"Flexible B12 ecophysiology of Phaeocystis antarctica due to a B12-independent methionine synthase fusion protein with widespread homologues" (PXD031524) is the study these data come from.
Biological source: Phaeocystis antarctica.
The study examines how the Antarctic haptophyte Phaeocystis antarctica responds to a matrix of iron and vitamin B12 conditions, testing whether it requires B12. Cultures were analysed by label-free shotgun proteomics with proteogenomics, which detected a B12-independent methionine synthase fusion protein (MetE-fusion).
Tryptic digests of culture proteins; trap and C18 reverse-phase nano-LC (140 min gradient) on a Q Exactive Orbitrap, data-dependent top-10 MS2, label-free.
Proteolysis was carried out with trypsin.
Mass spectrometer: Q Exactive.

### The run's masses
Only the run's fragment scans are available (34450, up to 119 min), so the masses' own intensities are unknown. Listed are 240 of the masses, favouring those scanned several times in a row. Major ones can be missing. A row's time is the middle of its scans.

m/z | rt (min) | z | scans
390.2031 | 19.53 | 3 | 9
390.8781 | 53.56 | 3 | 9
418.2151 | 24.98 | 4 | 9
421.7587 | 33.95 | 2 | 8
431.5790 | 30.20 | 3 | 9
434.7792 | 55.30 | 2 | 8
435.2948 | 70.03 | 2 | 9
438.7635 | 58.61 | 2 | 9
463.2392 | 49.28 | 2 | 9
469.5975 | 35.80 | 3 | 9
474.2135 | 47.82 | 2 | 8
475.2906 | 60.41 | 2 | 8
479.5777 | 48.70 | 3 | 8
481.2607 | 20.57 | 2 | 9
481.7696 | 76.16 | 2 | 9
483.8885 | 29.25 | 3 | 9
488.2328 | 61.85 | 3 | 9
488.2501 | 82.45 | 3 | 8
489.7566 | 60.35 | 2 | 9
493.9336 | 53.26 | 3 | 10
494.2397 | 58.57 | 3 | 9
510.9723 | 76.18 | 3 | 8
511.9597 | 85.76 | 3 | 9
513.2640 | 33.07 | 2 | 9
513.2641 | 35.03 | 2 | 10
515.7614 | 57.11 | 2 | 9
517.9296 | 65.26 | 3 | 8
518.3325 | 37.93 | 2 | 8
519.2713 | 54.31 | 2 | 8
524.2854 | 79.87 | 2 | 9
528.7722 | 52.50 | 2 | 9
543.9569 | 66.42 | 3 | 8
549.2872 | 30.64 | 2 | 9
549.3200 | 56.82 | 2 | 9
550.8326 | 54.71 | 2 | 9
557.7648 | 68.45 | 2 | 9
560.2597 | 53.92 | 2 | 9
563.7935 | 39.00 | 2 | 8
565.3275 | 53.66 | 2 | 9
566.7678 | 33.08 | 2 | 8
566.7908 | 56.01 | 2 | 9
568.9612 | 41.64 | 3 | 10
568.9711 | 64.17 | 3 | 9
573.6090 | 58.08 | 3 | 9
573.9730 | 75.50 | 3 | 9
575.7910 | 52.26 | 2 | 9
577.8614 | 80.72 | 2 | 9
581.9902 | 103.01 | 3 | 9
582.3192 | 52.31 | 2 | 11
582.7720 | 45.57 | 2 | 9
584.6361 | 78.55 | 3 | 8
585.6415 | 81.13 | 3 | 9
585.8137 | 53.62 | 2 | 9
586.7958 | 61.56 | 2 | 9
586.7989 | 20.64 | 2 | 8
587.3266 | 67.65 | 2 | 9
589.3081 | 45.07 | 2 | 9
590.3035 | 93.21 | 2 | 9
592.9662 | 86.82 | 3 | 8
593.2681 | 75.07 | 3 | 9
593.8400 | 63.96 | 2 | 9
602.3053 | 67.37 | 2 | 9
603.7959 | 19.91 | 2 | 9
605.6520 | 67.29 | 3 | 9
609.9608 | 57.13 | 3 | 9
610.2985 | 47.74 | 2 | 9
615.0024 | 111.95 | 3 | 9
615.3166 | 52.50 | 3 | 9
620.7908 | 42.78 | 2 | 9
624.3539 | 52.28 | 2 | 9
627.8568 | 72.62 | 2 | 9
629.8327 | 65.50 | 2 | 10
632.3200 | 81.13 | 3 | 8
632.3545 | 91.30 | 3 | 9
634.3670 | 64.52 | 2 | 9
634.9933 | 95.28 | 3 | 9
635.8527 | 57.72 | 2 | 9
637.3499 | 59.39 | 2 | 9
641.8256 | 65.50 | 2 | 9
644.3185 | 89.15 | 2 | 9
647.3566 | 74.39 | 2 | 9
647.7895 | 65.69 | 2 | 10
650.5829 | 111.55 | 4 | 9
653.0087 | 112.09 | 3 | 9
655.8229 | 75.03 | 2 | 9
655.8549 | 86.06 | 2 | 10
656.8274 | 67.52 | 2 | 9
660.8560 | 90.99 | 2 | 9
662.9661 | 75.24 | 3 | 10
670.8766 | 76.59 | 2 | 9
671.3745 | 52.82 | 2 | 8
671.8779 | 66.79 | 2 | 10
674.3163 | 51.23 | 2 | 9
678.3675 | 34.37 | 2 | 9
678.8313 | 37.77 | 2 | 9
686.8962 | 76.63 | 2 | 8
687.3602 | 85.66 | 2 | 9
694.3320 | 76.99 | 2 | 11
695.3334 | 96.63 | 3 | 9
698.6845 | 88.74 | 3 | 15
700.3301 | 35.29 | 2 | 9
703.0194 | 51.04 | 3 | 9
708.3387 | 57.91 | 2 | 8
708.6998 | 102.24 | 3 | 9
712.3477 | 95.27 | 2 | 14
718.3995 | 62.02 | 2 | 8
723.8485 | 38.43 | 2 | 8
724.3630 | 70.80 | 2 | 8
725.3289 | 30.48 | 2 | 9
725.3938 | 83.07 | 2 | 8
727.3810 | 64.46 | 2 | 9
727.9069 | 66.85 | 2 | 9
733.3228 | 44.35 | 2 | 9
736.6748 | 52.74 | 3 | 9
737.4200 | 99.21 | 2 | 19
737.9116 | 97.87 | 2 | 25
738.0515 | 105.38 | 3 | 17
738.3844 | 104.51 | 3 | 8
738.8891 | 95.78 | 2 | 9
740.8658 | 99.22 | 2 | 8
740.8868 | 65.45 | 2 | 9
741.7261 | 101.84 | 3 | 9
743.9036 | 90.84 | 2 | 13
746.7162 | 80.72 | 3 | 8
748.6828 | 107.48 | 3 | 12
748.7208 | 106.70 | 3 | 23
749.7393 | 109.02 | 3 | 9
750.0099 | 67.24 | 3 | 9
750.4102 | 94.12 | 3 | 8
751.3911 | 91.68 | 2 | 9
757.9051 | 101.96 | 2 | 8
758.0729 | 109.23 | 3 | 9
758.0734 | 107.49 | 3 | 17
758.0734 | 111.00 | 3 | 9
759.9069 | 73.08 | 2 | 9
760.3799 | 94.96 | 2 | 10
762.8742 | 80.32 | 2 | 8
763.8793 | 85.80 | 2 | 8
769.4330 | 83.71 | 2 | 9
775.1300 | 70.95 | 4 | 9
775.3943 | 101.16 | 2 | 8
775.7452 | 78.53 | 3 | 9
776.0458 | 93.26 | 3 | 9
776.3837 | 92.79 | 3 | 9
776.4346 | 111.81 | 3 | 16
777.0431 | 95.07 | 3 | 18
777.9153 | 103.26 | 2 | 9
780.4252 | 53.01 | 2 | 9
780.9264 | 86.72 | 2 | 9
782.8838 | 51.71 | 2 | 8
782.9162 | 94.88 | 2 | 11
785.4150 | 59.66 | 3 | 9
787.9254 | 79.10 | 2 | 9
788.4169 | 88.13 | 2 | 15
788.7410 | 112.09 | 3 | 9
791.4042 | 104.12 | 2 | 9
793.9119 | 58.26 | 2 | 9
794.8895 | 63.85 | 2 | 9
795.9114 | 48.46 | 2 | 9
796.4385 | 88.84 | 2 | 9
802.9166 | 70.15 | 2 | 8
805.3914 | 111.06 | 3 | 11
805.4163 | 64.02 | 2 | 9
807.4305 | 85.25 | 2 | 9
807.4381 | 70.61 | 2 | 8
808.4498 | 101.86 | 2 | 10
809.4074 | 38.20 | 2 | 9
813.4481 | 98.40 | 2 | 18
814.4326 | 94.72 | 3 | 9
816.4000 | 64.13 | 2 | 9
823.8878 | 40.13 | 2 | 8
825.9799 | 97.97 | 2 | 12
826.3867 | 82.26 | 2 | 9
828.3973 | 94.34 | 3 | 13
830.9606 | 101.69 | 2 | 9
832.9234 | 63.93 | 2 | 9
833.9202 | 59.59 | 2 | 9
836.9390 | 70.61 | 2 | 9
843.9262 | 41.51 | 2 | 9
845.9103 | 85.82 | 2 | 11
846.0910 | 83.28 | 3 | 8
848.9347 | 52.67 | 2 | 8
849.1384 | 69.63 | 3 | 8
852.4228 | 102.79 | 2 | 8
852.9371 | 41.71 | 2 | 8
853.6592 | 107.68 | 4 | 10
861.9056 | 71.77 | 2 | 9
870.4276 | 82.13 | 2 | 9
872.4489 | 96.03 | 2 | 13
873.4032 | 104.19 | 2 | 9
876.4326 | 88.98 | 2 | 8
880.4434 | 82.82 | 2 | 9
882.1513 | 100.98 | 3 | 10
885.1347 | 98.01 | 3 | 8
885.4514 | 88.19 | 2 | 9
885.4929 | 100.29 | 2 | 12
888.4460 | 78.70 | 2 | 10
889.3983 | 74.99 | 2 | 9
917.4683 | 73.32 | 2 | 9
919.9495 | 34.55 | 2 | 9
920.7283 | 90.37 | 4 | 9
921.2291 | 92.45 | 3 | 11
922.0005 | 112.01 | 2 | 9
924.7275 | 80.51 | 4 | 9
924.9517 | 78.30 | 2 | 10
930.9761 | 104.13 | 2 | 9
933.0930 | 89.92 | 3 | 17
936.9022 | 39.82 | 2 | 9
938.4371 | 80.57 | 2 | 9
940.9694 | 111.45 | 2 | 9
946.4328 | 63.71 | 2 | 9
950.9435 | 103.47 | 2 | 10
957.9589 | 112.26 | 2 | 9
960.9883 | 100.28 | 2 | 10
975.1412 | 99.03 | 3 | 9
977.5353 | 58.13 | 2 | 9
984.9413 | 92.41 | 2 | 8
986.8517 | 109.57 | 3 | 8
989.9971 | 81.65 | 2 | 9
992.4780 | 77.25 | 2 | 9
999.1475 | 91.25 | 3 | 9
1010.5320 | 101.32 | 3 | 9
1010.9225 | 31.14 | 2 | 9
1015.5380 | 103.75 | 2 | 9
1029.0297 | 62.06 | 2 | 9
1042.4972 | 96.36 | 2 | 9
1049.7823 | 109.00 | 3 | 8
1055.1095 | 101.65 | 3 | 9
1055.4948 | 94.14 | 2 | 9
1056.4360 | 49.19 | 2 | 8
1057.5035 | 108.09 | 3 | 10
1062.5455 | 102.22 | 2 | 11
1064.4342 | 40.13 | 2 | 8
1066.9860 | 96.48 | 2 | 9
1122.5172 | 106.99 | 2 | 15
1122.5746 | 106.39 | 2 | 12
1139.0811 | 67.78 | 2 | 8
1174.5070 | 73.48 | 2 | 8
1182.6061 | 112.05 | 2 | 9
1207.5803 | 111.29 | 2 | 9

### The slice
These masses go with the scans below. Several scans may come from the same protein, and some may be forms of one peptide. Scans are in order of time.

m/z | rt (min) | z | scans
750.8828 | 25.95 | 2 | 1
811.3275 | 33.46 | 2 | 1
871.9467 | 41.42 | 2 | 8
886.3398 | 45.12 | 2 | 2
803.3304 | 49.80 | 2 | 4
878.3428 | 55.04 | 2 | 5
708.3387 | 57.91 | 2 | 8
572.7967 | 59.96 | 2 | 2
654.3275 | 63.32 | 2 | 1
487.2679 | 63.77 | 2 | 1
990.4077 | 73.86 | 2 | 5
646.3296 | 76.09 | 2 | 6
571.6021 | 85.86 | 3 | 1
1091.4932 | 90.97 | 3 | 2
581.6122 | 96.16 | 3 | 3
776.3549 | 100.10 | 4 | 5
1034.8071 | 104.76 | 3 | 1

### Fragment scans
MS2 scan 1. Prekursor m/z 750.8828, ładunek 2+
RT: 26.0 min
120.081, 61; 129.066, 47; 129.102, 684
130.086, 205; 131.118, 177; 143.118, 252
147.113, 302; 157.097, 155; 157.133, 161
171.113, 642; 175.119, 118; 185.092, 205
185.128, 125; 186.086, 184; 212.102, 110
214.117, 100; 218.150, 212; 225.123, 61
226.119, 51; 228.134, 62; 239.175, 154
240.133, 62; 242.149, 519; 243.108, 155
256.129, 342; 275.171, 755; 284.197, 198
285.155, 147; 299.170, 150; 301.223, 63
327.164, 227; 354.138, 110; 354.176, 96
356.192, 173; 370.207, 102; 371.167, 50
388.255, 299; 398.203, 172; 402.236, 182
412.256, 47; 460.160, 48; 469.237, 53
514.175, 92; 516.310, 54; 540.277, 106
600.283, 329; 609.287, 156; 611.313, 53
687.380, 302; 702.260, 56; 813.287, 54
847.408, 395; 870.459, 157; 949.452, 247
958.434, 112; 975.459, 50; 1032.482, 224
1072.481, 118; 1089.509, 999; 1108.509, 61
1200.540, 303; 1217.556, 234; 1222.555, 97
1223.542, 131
Identified fragments: 147.11 (y1 +K) | 218.15 (y2 +A) | 275.17 (y3 +G) | 388.26 (y4 +I) | 516.31 (y5 +Q) | 687.38 (y7 +GN) | 847.41 (y8 +C[Carbamidomethyl]) | 975.46 (y9 +Q) | 1032.48 (y10 +G) | 1089.51 (y11 +G) | 1217.56 (y12 +Q) | 609.29 (y12++) | 171.11 (b2 +VA) | 284.20 (b3 +I) | 412.26 (b4 +Q) | 129.10 (y1-H2O) | 130.09 (y1-NH3) | 958.43 (y9-NH3) | 1072.48 (y11-NH3) | 1200.54 (y12-NH3) | 143.12 (a2) | 129.07 (internal GA) | 157.13 (internal AI-CO) | 185.13 (internal AI) | 186.09 (internal QG) | 242.15 (internal IQ) | 243.11 (internal NQ) | 299.17 (internal IQG) | 356.19 (internal NQI) | 370.21 (internal AIQG) | 371.17 (internal QGGQ) | 460.16 (internal QC[Carbamidomethyl]GN)
Proposed sequence: VAIQGGQC[Carbamidomethyl]GNQIGAK (prob. 0.99)

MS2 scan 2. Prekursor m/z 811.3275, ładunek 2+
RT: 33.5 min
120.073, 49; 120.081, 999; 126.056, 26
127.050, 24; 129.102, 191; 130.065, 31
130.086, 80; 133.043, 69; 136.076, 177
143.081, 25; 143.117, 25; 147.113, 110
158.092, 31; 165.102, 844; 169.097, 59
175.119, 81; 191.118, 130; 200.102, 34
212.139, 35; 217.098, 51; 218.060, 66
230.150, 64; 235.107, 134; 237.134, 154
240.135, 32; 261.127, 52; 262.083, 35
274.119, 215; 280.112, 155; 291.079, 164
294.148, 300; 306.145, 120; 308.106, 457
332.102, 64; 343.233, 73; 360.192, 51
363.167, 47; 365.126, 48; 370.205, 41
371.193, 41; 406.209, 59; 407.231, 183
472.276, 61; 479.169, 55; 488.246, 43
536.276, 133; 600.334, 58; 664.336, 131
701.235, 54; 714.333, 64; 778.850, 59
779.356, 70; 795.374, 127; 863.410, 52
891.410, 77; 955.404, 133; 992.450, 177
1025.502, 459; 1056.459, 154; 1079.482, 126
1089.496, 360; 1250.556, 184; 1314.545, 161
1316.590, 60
Identified fragments: 147.11 (y1 +K) | 294.15 (y2 +M[Oxidation]) | 407.23 (y3 +I) | 536.28 (y4 +E) | 664.34 (y5 +Q) | 795.37 (y6 +M) | 955.40 (y7 +C[Carbamidomethyl]) | 1056.46 (y8 +T) | 1314.55 (y11 +GNS) | 308.11 (b2 +FC[Carbamidomethyl]) | 365.13 (b3 +G) | 479.17 (b4 +N) | 129.10 (y1-H2O) | 130.09 (y1-NH3) | 230.15 (y2-CH4SO) | 343.23 (y3-CH4SO) | 472.28 (y4-CH4SO) | 600.33 (y5-CH4SO) | 891.41 (y7-CH4SO) | 992.45 (y8-CH4SO) | 1079.48 (y9-CH4SO) | 1250.56 (y11-CH4SO) | 280.11 (a2) | 332.10 (internal C[Carbamidomethyl]GN) | 371.19 (internal QEI) | 120.08 (imm(F)) | 133.04 (imm(C(cam)))
Proposed sequence: FC[Carbamidomethyl]GNSTC[Carbamidomethyl]MQEIM[Oxidation]K (prob. 0.99)

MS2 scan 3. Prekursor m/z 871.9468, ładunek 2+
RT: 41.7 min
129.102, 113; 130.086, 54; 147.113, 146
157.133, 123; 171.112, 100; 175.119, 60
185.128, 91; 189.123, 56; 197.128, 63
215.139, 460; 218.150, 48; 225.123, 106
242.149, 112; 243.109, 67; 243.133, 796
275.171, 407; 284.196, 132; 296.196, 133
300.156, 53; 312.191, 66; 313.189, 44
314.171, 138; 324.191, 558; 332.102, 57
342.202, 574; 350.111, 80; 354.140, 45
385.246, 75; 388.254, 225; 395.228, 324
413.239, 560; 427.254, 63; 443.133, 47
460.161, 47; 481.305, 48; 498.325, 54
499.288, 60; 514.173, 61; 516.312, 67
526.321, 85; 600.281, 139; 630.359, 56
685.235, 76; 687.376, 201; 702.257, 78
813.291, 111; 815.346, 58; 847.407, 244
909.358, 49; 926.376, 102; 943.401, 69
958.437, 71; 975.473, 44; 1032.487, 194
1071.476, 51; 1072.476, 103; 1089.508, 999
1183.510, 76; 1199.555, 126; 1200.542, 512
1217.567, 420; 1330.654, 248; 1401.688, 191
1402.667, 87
Compared with scan 1, the neutral mass is about 242.13 Da heavier. Shared peaks include that scan's y4, y5, y7, y8, y9, y10, y11 and y12. Shifted by that mass: that scan's b2 to 413.24 (b4 here), b3 to 526.32 (b5 here).
Identified fragments: 147.11 (y1 +K) | 218.15 (y2 +A) | 275.17 (y3 +G) | 388.25 (y4 +I) | 516.31 (y5 +Q) | 630.36 (y6 +N) | 687.38 (y7 +G) | 847.41 (y8 +C[Carbamidomethyl]) | 975.47 (y9 +Q) | 1032.49 (y10 +G) | 1089.51 (y11 +G) | 1217.57 (y12 +Q) | 1330.65 (y13 +I) | 1401.69 (y14 +A) | 243.13 (b2 +EL) | 342.20 (b3 +V) | 413.24 (b4 +A) | 526.32 (b5 +I) | 129.10 (y1-H2O) | 130.09 (y1-NH3) | 499.29 (y5-NH3) | 958.44 (y9-NH3) | 1072.48 (y11-NH3) | 1200.54 (y12-NH3) | 225.12 (b2-H2O) | 324.19 (b3-H2O) | 395.23 (b4-H2O) | 215.14 (a2) | 385.25 (a4) | 498.33 (a5) | 157.13 (internal AI-CO) | 171.11 (internal VA) | 185.13 (internal AI) | 242.15 (internal IQ) | 243.11 (internal NQ) | 284.20 (internal LVA) | 313.19 (internal AIQ) | 332.10 (internal C[Carbamidomethyl]GN) | 460.16 (internal QC[Carbamidomethyl]GN)
Proposed sequence: ELVAIQGGQC[Carbamidomethyl]GNQIGAK (prob. 0.99)

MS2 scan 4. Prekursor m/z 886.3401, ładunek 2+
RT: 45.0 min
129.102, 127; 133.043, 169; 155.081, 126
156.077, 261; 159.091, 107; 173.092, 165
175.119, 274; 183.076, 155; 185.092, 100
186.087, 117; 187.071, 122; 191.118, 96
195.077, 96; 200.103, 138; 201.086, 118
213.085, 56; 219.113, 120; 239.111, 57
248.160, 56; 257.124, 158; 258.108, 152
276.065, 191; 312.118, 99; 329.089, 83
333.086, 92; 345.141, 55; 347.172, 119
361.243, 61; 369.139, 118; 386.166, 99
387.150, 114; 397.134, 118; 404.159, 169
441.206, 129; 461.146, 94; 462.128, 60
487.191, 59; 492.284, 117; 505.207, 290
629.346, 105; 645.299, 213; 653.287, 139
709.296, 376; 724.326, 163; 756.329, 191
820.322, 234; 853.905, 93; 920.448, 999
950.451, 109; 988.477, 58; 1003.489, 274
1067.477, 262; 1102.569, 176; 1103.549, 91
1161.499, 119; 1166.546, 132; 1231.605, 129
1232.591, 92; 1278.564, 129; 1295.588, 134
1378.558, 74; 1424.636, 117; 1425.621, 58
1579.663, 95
Identified fragments: 156.08 (y1 +H) | 257.12 (y2 +T) | 404.16 (y3 +M[Oxidation]) | 505.21 (y4 +T) | 709.30 (y6 +GF) | 201.09 (b2 +EA) | 387.15 (b4 +EG) | 239.11 (y2-H2O) | 441.21 (y4-CH4SO) | 487.19 (y4-H2O) | 645.30 (y6-CH4SO) | 820.32 (y7-NH3) | 1161.50 (y10-CH4SO) | 183.08 (b2-H2O) | 312.12 (b3-H2O) | 369.14 (b4-H2O) | 173.09 (a2) | 258.11 (internal AEG) | 333.09 (internal GC[Carbamidomethyl]D) | 462.13 (internal EGC[Carbamidomethyl]D) | 133.04 (imm(C(cam)))
Proposed sequence: EAEGC[Carbamidomethyl]DC[Carbamidomethyl]LQGFTM[Oxidation]TH (prob. 0.99)

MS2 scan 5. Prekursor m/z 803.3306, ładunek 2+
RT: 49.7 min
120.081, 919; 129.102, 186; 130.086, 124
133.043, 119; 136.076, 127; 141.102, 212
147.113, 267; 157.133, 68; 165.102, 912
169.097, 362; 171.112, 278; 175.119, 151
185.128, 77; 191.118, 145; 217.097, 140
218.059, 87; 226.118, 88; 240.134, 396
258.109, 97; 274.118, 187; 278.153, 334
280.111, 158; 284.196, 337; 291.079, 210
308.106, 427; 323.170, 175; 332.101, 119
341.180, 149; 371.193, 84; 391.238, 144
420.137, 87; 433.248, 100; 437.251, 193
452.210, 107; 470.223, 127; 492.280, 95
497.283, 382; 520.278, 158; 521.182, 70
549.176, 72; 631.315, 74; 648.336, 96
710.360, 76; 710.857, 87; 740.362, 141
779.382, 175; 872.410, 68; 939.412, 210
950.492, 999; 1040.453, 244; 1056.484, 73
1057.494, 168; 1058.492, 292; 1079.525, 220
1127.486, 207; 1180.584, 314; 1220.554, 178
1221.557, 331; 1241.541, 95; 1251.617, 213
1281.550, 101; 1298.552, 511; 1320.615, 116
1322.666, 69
Compared with scan 2, this peptide measures about 15.99 Da lighter. The peaks in common include that scan's b2 and y1. Shifted by that mass: that scan's y2 to 278.15, y3 to 391.24, y4 to 520.28, y5 to 648.34, y6 to 779.38.
Identified fragments: 147.11 (y1 +K) | 278.15 (y2 +M) | 391.24 (y3 +I) | 520.28 (y4 +E) | 648.34 (y5 +Q) | 779.38 (y6 +M) | 939.41 (y7 +C[Carbamidomethyl]) | 1040.45 (y8 +T) | 1127.49 (y9 +S) | 1241.54 (y10 +N) | 1298.55 (y11 +G) | 308.11 (b2 +FC[Carbamidomethyl]) | 129.10 (y1-H2O) | 130.09 (y1-NH3) | 631.32 (y5-NH3) | 549.18 (b5-NH3) | 280.11 (a2) | 332.10 (internal C[Carbamidomethyl]GN) | 371.19 (internal QEI) | 420.14 (internal C[Carbamidomethyl]MQ) | 521.18 (internal TC[Carbamidomethyl]MQ) | 120.08 (imm(F)) | 133.04 (imm(C(cam)))
Proposed sequence: FC[Carbamidomethyl]GNSTC[Carbamidomethyl]MQEIMK (prob. 0.99)

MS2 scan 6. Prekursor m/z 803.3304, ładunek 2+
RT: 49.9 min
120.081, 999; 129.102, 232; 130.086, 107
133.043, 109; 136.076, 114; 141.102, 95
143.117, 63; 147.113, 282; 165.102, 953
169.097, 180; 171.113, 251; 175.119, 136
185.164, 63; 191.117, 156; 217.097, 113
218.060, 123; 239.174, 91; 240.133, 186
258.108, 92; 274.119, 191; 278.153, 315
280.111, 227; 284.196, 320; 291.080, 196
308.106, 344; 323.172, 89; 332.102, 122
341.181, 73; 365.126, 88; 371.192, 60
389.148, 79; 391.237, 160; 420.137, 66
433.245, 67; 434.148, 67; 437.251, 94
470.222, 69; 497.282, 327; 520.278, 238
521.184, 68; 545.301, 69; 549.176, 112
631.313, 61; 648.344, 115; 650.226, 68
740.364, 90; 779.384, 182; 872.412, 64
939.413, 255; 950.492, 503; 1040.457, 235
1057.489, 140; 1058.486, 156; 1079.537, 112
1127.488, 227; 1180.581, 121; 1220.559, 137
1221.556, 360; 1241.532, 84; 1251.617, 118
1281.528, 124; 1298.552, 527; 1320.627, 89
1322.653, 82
The same precursor as scan 5 and at about the same time. The peaks in common include that scan's y4, y5, y6, y7, y8, y9, y10 and y11.
Identified fragments: 147.11 (y1 +K) | 278.15 (y2 +M) | 391.24 (y3 +I) | 520.28 (y4 +E) | 648.34 (y5 +Q) | 779.38 (y6 +M) | 939.41 (y7 +C[Carbamidomethyl]) | 1040.46 (y8 +T) | 1127.49 (y9 +S) | 1241.53 (y10 +N) | 1298.55 (y11 +G) | 308.11 (b2 +FC[Carbamidomethyl]) | 365.13 (b3 +G) | 129.10 (y1-H2O) | 130.09 (y1-NH3) | 631.31 (y5-NH3) | 1281.53 (y11-NH3) | 549.18 (b5-NH3) | 650.23 (b6-NH3) | 280.11 (a2) | 218.06 (internal C[Carbamidomethyl]G) | 258.11 (internal QE) | 332.10 (internal C[Carbamidomethyl]GN) | 371.19 (internal QEI) | 389.15 (internal MQE) | 420.14 (internal C[Carbamidomethyl]MQ) | 521.18 (internal TC[Carbamidomethyl]MQ) | 120.08 (imm(F)) | 133.04 (imm(C(cam)))
Proposed sequence: FC[Carbamidomethyl]GNSTC[Carbamidomethyl]MQEIMK (prob. 0.99)

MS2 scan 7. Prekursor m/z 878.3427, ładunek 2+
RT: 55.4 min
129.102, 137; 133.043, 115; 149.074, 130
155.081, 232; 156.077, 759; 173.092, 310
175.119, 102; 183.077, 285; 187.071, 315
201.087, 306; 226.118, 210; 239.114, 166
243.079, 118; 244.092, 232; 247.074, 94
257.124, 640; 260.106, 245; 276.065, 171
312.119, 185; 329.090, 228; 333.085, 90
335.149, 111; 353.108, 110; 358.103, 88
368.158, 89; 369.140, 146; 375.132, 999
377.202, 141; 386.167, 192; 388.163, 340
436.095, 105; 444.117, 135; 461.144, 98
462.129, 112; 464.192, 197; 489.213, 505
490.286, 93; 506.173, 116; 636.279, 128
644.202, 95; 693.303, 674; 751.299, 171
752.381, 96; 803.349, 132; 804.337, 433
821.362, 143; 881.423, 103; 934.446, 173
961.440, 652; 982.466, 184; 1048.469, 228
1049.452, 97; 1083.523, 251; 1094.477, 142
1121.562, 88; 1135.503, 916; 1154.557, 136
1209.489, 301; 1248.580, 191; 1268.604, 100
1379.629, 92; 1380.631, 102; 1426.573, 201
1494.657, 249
Relative to scan 4, this peptide measures about 15.99 Da lighter. The peaks in common include that scan's b2, y1 and y2. Moved by the same mass: that scan's y3 to 388.16, y4 to 489.21, y6 to 693.30.
Identified fragments: 156.08 (y1 +H) | 257.12 (y2 +T) | 388.16 (y3 +M) | 489.21 (y4 +T) | 636.28 (y5 +F) | 693.30 (y6 +G) | 821.36 (y7 +Q) | 934.45 (y8 +L) | 1094.48 (y9 +C[Carbamidomethyl]) | 201.09 (b2 +EA) | 239.11 (y2-H2O) | 803.35 (y7-H2O) | 804.34 (y7-NH3) | 183.08 (b2-H2O) | 312.12 (b3-H2O) | 369.14 (b4-H2O) | 644.20 (b6-H2O) | 173.09 (a2) | 187.07 (internal EG) | 276.07 (internal C[Carbamidomethyl]D) | 333.09 (internal GC[Carbamidomethyl]D) | 436.10 (internal C[Carbamidomethyl]DC[Carbamidomethyl]) | 462.13 (internal EGC[Carbamidomethyl]D) | 133.04 (imm(C(cam)))
Proposed sequence: EAEGC[Carbamidomethyl]DC[Carbamidomethyl]LQGFTMTH (prob. 0.99)

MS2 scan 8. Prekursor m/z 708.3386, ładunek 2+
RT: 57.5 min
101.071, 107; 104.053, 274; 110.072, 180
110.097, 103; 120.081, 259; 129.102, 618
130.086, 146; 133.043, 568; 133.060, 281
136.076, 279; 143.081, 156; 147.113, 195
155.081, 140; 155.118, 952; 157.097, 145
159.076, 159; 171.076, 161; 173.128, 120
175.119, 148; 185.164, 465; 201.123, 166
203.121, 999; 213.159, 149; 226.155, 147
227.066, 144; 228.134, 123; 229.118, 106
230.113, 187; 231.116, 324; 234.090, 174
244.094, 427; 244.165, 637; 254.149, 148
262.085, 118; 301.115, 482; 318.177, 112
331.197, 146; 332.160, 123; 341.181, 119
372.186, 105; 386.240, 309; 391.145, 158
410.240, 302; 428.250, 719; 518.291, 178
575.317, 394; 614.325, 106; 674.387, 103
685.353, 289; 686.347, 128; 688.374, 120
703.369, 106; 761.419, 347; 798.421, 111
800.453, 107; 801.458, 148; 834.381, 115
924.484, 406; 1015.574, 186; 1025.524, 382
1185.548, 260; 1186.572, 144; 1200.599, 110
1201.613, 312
Identified fragments: 147.11 (y1 +K) | 244.17 (y2 +P) | 331.20 (y3 +S) | 428.25 (y4 +P) | 575.32 (y5 +F) | 674.39 (y6 +V) | 761.42 (y7 +S) | 924.48 (y8 +Y) | 1025.52 (y9 +T) | 1185.55 (y10 +C[Carbamidomethyl]) | 231.12 (b2 +VM) | 391.15 (b3 +C[Carbamidomethyl]) | 129.10 (y1-H2O) | 130.09 (y1-NH3) | 226.16 (y2-H2O) | 410.24 (y4-H2O) | 203.12 (a2) | 332.16 (internal FPS) | 104.05 (imm(M)) | 120.08 (imm(F)) | 133.04 (imm(C(cam))) | 136.08 (imm(Y))
Proposed sequence: VMC[Carbamidomethyl]TYSVFPSPK (prob. 0.99)

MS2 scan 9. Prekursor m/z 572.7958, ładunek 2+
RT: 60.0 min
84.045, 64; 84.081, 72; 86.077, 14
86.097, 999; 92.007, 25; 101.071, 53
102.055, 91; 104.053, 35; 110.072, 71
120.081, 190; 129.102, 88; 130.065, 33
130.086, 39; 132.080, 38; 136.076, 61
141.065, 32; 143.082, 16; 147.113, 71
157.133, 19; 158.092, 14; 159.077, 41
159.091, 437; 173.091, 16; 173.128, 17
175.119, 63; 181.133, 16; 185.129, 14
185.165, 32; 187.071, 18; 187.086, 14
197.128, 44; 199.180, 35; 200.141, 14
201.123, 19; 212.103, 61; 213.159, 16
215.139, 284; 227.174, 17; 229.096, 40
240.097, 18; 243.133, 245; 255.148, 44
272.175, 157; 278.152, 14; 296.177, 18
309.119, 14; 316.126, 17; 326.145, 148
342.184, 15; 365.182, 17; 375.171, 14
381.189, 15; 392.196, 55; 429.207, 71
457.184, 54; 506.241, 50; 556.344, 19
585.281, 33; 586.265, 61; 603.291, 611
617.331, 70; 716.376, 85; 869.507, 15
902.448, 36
Identified fragments: 147.11 (y1 +K) | 278.15 (y2 +M) | 392.20 (y3 +N) | 506.24 (y4 +N) | 603.29 (y5 +P) | 716.38 (y6 +I) | 902.45 (y7 +W) | 243.13 (b2 +IE) | 429.21 (b3 +W) | 129.10 (y1-H2O) | 130.09 (y1-NH3) | 375.17 (y3-NH3) | 586.27 (y5-NH3) | 215.14 (a2) | 212.10 (internal PN) | 316.13 (internal EW) | 326.15 (internal PNN) | 457.18 (internal PNNM) | 84.05 (imm(E-H2O)) | 84.08 (imm(K-NH3)) | 86.10 (imm(L/I)) | 102.06 (imm(E)) | 104.05 (imm(M)) | 159.09 (imm(W))
Proposed sequence: IEWIPNNMK (prob. 0.99)

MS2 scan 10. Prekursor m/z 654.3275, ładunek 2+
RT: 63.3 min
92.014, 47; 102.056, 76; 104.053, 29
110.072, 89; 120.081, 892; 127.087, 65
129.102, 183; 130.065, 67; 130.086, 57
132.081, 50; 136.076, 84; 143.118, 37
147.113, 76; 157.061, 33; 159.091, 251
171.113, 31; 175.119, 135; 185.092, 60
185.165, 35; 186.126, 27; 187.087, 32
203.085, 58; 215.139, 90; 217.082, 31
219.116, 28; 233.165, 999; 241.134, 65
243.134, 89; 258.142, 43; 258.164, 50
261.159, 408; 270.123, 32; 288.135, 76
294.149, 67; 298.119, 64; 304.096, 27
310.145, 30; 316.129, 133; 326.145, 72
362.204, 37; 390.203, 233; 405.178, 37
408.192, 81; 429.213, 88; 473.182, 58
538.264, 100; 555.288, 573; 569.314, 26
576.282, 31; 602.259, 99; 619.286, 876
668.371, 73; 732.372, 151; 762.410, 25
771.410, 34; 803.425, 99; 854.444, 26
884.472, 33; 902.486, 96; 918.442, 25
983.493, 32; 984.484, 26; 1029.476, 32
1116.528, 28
Identified fragments: 147.11 (y1 +K) | 294.15 (y2 +M[Oxidation]) | 408.19 (y3 +N) | 619.29 (y5 +PN) | 310.15 (y5++) | 732.37 (y6 +I) | 918.44 (y7 +W) | 261.16 (b2 +FI) | 390.20 (b3 +E) | 576.28 (b4 +W) | 129.10 (y1-H2O) | 130.09 (y1-NH3) | 555.29 (y5-CH4SO) | 602.26 (y5-NH3) | 668.37 (y6-CH4SO) | 983.49 (y8-CH4SO) | 1029.48 (y8-H2O) | 233.17 (a2) | 362.20 (a3) | 215.14 (internal IE-CO) | 243.13 (internal IE) | 288.14 (internal EW-CO) | 298.12 (internal EW-H2O) | 316.13 (internal EW) | 326.15 (internal PNN) | 429.21 (internal IEW) | 473.18 (internal PNNM[Oxidation]) | 102.06 (imm(E)) | 104.05 (imm(M)) | 120.08 (imm(F)) | 159.09 (imm(W))
Proposed sequence: FIEWIPNNM[Oxidation]K (prob. 0.99)

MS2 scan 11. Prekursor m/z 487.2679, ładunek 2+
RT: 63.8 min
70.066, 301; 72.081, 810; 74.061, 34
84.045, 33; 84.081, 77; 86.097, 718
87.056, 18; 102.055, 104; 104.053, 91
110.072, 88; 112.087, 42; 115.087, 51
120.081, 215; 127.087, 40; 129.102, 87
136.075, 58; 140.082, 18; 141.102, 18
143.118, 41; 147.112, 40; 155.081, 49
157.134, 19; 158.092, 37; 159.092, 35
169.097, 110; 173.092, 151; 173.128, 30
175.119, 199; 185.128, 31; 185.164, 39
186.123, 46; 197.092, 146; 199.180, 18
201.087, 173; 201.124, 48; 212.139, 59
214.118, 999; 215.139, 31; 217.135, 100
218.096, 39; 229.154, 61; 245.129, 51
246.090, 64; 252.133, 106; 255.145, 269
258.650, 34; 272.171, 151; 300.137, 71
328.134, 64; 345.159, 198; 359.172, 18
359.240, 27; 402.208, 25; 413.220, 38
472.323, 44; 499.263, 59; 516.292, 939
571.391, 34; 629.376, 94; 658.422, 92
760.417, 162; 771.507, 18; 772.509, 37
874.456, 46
Identified fragments: 175.12 (y1 +R) | 272.17 (y2 +P) | 516.29 (y4 +PF) | 258.65 (y4++) | 629.38 (y5 +I) | 760.42 (y6 +M) | 874.46 (y7 +N) | 214.12 (b2 +VN) | 345.16 (b3 +M) | 158.09 (y1-NH3) | 255.15 (y2-NH3) | 499.26 (y4-NH3) | 197.09 (b2-NH3) | 328.13 (b3-NH3) | 186.12 (a2) | 217.14 (internal MI-CO) | 218.10 (internal NM-CO) | 245.13 (internal MI) | 246.09 (internal NM) | 359.17 (internal NMI) | 70.07 (imm(P)) | 72.08 (imm(V)) | 86.10 (imm(L/I)) | 87.06 (imm(N)) | 104.05 (imm(M)) | 112.09 (imm(R-NH3)) | 120.08 (imm(F))
Proposed sequence: VNMIPFPR (prob. 0.99)

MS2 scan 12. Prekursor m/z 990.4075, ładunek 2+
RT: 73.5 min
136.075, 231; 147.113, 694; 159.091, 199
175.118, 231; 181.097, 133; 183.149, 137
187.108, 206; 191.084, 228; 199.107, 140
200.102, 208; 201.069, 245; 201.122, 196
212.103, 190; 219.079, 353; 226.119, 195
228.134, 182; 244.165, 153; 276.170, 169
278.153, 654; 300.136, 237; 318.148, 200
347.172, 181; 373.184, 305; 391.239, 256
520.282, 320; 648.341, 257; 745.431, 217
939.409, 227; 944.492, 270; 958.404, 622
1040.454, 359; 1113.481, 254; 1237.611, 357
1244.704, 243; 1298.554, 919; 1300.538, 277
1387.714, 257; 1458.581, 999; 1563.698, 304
Compared with scan 5, this peptide measures about 374.15 Da heavier. The peaks in common include that scan's y1, y2, y3, y4, y5, y7, y8 and y11.
Identified fragments: 147.11 (y1 +K) | 278.15 (y2 +M) | 391.24 (y3 +I) | 520.28 (y4 +E) | 648.34 (y5 +Q) | 939.41 (y7 +C[Carbamidomethyl]M) | 1040.45 (y8 +T) | 1298.55 (y11 +GNS) | 1458.58 (y12 +C[Carbamidomethyl]) | 219.08 (b2 +MS) | 318.15 (b3 +V) | 201.07 (b2-H2O) | 300.14 (b3-H2O) | 191.08 (a2) | 187.11 (internal SV)
Proposed sequence: MSVGFC[Carbamidomethyl]GNSTC[Carbamidomethyl]MQEIMK (prob. 0.99)

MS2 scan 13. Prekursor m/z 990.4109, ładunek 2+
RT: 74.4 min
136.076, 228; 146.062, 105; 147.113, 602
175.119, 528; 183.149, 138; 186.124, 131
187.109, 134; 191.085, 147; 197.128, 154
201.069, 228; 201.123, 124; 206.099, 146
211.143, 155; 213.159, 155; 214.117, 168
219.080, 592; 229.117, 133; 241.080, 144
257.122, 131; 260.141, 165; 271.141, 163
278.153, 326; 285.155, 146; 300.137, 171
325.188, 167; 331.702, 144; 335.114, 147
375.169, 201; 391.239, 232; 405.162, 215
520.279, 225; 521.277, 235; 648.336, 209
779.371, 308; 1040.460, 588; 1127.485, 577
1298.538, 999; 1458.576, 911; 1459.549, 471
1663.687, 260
The same precursor as scan 12. Shared peaks include that scan's y1, y2, y3, y4, y5, y8, y11 and y12.
Identified fragments: 147.11 (y1 +K) | 278.15 (y2 +M) | 391.24 (y3 +I) | 520.28 (y4 +E) | 648.34 (y5 +Q) | 779.37 (y6 +M) | 1040.46 (y8 +TC[Carbamidomethyl]) | 1127.49 (y9 +S) | 1298.54 (y11 +GN) | 1458.58 (y12 +C[Carbamidomethyl]) | 219.08 (b2 +MS) | 375.17 (b4 +VG) | 260.14 (y2-H2O) | 201.07 (b2-H2O) | 300.14 (b3-H2O) | 191.09 (a2) | 187.11 (internal SV)
Proposed sequence: MSVGFC[Carbamidomethyl]GNSTC[Carbamidomethyl]MQEIMK (prob. 0.99)

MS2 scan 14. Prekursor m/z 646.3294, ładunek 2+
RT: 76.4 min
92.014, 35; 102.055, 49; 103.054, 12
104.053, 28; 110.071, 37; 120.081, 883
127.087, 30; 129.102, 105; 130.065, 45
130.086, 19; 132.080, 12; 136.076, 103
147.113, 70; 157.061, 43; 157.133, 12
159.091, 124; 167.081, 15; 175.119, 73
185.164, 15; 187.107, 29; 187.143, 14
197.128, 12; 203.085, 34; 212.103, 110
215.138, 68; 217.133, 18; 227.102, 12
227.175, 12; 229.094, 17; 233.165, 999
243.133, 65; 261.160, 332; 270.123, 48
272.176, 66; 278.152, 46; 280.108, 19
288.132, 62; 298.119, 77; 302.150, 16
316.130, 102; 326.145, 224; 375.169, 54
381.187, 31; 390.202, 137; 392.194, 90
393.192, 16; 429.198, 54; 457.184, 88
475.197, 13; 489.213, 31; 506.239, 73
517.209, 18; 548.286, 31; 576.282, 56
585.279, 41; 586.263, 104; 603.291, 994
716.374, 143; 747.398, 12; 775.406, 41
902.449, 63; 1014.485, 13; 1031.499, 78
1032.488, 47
Relative to scan 10, the neutral mass is about 16.00 Da lighter. Shared peaks include scan 10's b2, b3, b4 and y1. Moved by the same mass, divided by the ion's charge: that scan's y2 to 278.15, y3 to 392.19, y5 to 603.29, y5++ to 302.15, y6 to 716.37.
Identified fragments: 147.11 (y1 +K) | 278.15 (y2 +M) | 392.19 (y3 +N) | 506.24 (y4 +N) | 603.29 (y5 +P) | 302.15 (y5++) | 716.37 (y6 +I) | 902.45 (y7 +W) | 1031.50 (y8 +E) | 261.16 (b2 +FI) | 390.20 (b3 +E) | 576.28 (b4 +W) | 129.10 (y1-H2O) | 130.09 (y1-NH3) | 375.17 (y3-NH3) | 489.21 (y4-NH3) | 586.26 (y5-NH3) | 233.17 (a2) | 548.29 (a4) | 212.10 (internal PN) | 215.14 (internal IE-CO) | 229.09 (internal NN) | 243.13 (internal IE) | 288.13 (internal EW-CO) | 298.12 (internal EW-H2O) | 316.13 (internal EW) | 326.15 (internal PNN) | 457.18 (internal PNNM) | 102.06 (imm(E)) | 104.05 (imm(M)) | 120.08 (imm(F)) | 159.09 (imm(W))
Proposed sequence: FIEWIPNNMK (prob. 0.99)

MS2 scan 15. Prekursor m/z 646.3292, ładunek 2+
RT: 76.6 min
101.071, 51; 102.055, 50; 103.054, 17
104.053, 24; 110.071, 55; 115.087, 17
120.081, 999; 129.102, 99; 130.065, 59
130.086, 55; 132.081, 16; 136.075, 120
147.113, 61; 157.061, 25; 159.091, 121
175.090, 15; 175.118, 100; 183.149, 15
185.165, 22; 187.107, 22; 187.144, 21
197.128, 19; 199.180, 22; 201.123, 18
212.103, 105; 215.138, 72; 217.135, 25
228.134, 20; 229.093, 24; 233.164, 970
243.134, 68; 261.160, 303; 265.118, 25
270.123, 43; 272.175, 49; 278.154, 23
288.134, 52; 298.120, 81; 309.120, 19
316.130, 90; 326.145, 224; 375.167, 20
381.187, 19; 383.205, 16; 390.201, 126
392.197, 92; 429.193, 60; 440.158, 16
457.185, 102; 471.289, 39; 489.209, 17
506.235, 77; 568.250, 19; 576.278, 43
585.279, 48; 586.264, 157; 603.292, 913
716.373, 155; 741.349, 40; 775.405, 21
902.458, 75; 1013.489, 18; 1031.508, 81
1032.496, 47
Same precursor as scan 14 and at about the same time. The peaks in common include scan 14's y1, y2, y3, y4, y5, y6, y7 and y8.
Identified fragments: 147.11 (y1 +K) | 278.15 (y2 +M) | 392.20 (y3 +N) | 506.24 (y4 +N) | 603.29 (y5 +P) | 716.37 (y6 +I) | 902.46 (y7 +W) | 1031.51 (y8 +E) | 261.16 (b2 +FI) | 390.20 (b3 +E) | 576.28 (b4 +W) | 129.10 (y1-H2O) | 130.09 (y1-NH3) | 375.17 (y3-NH3) | 489.21 (y4-NH3) | 586.26 (y5-NH3) | 1013.49 (y8-H2O) | 233.16 (a2) | 212.10 (internal PN) | 215.14 (internal IE-CO) | 229.09 (internal NN) | 243.13 (internal IE) | 288.13 (internal EW-CO) | 298.12 (internal EW-H2O) | 316.13 (internal EW) | 326.15 (internal PNN) | 457.19 (internal PNNM) | 102.06 (imm(E)) | 104.05 (imm(M)) | 120.08 (imm(F)) | 159.09 (imm(W))
Proposed sequence: FIEWIPNNMK (prob. 0.99)

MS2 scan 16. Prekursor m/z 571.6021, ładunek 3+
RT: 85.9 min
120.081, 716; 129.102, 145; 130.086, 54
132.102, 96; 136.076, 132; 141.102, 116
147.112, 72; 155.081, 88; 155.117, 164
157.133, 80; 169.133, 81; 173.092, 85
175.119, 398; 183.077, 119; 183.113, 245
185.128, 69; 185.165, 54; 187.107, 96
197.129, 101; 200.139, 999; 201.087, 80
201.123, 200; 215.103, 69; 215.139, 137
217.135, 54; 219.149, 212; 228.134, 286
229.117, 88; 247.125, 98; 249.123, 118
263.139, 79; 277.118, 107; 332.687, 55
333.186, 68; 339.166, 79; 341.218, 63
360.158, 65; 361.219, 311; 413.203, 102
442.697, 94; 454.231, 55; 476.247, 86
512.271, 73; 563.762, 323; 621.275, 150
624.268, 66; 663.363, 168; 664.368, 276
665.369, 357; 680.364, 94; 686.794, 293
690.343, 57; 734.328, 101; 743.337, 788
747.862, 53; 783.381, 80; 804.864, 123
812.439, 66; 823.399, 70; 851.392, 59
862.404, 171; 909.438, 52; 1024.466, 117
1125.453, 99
Identified fragments: 175.12 (y1 +R) | 361.22 (y3 +SV) | 476.25 (y4 +D) | 862.40 (y8) | 563.76 (y10++ +LE[Cation:Na]) | 621.28 (y11++ +D) | 686.79 (y12++ +M) | 743.34 (y13++ +L) | 228.13 (b2 +NI) | 341.22 (b3 +L) | 851.39 (b7) | 734.33 (y13-H2O++) | 200.14 (a2) | 823.40 (a7) | 155.08 (internal PG) | 187.11 (internal SV) | 201.12 (internal DL-CO) | 229.12 (internal DL) | 360.16 (internal LMD)
Proposed sequence: NILMDLEPGTMDSVR with a sodium ion in place of a proton (+21.982 Da) (unlocalised) (prob. 0.90)

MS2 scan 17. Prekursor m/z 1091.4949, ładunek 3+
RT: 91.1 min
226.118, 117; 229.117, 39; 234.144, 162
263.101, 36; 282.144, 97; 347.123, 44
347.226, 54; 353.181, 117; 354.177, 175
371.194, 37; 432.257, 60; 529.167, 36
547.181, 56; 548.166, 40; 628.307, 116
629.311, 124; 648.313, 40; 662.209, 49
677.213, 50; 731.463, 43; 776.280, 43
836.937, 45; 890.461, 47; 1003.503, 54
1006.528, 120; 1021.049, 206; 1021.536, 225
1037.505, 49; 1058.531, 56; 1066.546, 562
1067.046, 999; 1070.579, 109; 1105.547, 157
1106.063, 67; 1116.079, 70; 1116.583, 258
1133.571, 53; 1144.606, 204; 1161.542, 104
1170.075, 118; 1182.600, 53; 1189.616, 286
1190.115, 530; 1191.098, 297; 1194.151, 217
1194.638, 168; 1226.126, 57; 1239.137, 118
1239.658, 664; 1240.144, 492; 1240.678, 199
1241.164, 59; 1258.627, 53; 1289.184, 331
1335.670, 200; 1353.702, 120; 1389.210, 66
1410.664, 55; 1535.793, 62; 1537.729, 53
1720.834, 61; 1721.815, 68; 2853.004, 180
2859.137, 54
Identified fragments: 234.14 (y2 +SK) | 347.23 (y3 +I) | 731.46 (y7) | 1535.79 (y17) | 836.94 (y18++ +H) | 1003.50 (y21++ +TMT) | 1105.55 (y23++ +GF) | 1226.13 (y25++ +LQ) | 547.18 (b5) | 662.21 (b6 +D) | 529.17 (b5-H2O)
Proposed sequence: EAEGC[Carbamidomethyl]DC[Carbamidomethyl]LQGFTMTHSLGGGTGSGMGTLLISK (prob. 0.90)

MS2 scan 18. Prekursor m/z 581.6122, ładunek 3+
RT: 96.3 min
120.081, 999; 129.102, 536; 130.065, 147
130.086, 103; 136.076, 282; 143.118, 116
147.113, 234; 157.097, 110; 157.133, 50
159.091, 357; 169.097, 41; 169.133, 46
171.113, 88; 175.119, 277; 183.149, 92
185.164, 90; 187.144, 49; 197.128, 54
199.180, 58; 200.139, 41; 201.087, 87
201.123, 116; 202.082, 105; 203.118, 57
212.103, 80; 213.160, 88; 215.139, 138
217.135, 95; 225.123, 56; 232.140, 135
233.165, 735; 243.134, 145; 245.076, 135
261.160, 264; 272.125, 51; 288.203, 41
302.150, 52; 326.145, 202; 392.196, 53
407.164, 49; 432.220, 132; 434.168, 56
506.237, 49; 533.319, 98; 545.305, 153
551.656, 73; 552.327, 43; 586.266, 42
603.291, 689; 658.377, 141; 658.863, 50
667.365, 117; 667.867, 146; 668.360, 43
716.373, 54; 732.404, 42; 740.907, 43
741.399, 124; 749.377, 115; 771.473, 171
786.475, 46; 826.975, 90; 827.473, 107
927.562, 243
Relative to scan 14, the neutral mass is about 451.17 Da heavier. Recurring here: that scan's y1, y3, y4, y5, y5++ and y6.
Identified fragments: 147.11 (y1 +K) | 392.20 (y3 +NM) | 506.24 (y4 +N) | 603.29 (y5 +P) | 302.15 (y5++) | 716.37 (y6 +I) | 202.08 (b2 +NS) | 129.10 (y1-H2O) | 130.09 (y1-NH3) | 586.27 (y5-NH3) | 434.17 (b4-H2O) | 326.15 (internal PNN) | 120.08 (imm(F)) | 136.08 (imm(Y)) | 159.09 (imm(W))
Proposed sequence: NSSYFIEWIPNNMK (prob. 0.90)

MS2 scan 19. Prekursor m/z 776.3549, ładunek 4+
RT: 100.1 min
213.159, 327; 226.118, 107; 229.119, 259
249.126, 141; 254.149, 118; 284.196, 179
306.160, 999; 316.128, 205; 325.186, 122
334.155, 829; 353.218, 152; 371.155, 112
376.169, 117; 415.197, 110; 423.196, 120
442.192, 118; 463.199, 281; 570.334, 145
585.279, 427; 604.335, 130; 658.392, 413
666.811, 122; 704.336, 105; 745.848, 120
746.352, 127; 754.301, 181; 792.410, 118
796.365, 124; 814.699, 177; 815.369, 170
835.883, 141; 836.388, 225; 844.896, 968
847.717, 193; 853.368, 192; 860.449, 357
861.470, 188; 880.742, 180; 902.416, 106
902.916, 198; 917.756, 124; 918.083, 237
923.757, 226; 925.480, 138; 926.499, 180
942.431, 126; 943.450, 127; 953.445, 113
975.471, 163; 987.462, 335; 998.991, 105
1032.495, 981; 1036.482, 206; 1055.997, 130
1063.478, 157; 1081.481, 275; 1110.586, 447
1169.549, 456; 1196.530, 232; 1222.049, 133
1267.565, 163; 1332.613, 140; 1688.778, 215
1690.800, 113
Identified fragments: 658.39 (y5) | 860.45 (y7 +SD) | 975.47 (y8 +D) | 1032.50 (y9 +G) | 1169.55 (y10 +H) | 585.28 (y10++) | 1332.61 (y11 +Y) | 666.81 (y11++) | 745.85 (y13++ +GT) | 796.37 (y14++ +T) | 1688.78 (y15 +P) | 844.90 (y15++) | 902.42 (y16++ +D) | 987.46 (y18++ +GI) | 1056.00 (y19++ +H) | 704.34 (y19+++) | 814.70 (y22+++ +SDE) | 847.72 (y23+++ +V) | 880.74 (y24+++ +V) | 923.76 (y25+++ +E) | 334.16 (b2 +FW) | 463.20 (b3 +E) | 853.37 (b23+++) | 835.88 (y15-H2O++) | 836.39 (y15-NH3++) | 306.16 (a2) | 229.12 (internal EV) | 316.13 (internal WE) | 371.16 (internal DPTG) | 415.20 (internal WEV) | 423.20 (internal HGID) | 746.35 (y13++ isotope) | 902.92 (y16++ isotope)
Proposed sequence: FWEVVSDEHGIDPTGTYHGDSDLQLER (prob. 0.99)

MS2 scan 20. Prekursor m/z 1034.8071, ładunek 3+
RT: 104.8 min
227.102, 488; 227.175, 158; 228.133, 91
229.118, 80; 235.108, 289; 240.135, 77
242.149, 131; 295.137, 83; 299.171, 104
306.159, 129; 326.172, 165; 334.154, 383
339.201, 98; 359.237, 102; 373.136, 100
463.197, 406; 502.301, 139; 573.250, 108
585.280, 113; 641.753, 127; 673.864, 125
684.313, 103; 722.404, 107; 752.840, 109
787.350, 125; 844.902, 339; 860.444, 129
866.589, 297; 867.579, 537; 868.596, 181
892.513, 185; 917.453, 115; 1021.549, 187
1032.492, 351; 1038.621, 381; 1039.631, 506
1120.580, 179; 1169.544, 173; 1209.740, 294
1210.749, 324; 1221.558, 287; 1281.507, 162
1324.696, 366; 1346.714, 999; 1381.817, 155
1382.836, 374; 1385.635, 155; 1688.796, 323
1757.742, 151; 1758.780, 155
Same neutral mass as scan 19, in a different charge state, but 5 min later. The peaks in common include that scan's b2, b3, y7, y9, y10, y10++, y15 and y15++.
Identified fragments: 860.44 (y7) | 1032.49 (y9 +GD) | 1169.54 (y10 +H) | 585.28 (y10++) | 1688.80 (y15) | 844.90 (y15++) | 334.15 (b2 +FW) | 463.20 (b3 +E) | 306.16 (a2) | 326.17 (internal IDP)
Proposed sequence: FWEVVSDEHGIDPTGTYHGDSDLQLER (prob. 0.90)

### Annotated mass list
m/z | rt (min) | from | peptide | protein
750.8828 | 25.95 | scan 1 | VAIQGGQC[Carbamidomethyl]GNQIGAK | Tubulin beta chain (A0A7S0E3J5)
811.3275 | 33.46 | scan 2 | FC[Carbamidomethyl]GNSTC[Carbamidomethyl]MQEIM[Oxidation]K | Tubulin beta chain (A0A7S0E3J5)
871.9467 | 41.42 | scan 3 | ELVAIQGGQC[Carbamidomethyl]GNQIGAK | Tubulin beta chain (A0A7S0E3J5)
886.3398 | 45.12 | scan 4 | EAEGC[Carbamidomethyl]DC[Carbamidomethyl]LQGFTM[Oxidation]TH | Tubulin beta chain (A0A7S0E3J5)
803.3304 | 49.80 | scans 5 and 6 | FC[Carbamidomethyl]GNSTC[Carbamidomethyl]MQEIMK | Tubulin beta chain (A0A7S0E3J5)
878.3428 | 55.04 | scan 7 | EAEGC[Carbamidomethyl]DC[Carbamidomethyl]LQGFTMTH | Tubulin beta chain (A0A7S0E3J5)
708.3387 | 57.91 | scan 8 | VMC[Carbamidomethyl]TYSVFPSPK | Tubulin beta chain (A0A7S0E3J5)
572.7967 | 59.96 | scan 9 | IEWIPNNMK | Tubulin beta chain (A0A7S0E3J5)
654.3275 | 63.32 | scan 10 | FIEWIPNNM[Oxidation]K | Tubulin beta chain (A0A7S0E3J5)
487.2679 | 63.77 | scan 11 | VNMIPFPR | Tubulin beta chain (A0A7S0E3J5)
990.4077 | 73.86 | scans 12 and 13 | MSVGFC[Carbamidomethyl]GNSTC[Carbamidomethyl]MQEIMK | Tubulin beta chain (A0A7S0E3J5)
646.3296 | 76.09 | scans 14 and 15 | FIEWIPNNMK | Tubulin beta chain (A0A7S0E3J5)
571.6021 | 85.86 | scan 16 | NILMDLEPGTMDSVR, carrying a sodium ion in place of a proton (+21.982 Da) at an undetermined site | Tubulin beta chain (A0A7S0E3J5)
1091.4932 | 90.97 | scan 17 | EAEGC[Carbamidomethyl]DC[Carbamidomethyl]LQGFTMTHSLGGGTGSGMGTLLISK | Tubulin beta chain (A0A7S0E3J5)
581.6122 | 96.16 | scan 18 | NSSYFIEWIPNNMK | Tubulin beta chain (A0A7S0E3J5)
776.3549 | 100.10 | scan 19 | FWEVVSDEHGIDPTGTYHGDSDLQLER | Tubulin beta chain (A0A7S0E3J5)
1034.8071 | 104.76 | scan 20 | FWEVVSDEHGIDPTGTYHGDSDLQLER | Tubulin beta chain (A0A7S0E3J5)

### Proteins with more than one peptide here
- Scans 1, 2, 3, 4, 5, 6, 7, 8, 9, 10, 11, 12, 13, 14, 15, 16, 17, 18, 19 and 20: 13 peptides of Tubulin beta chain (PANT1444_LOCUS3371, A0A7S0E3J5). These scans cover residues 3-46, 63-77, 123-154, 163-174, 255-262, 337-350 and 363-379 of its 444 residues.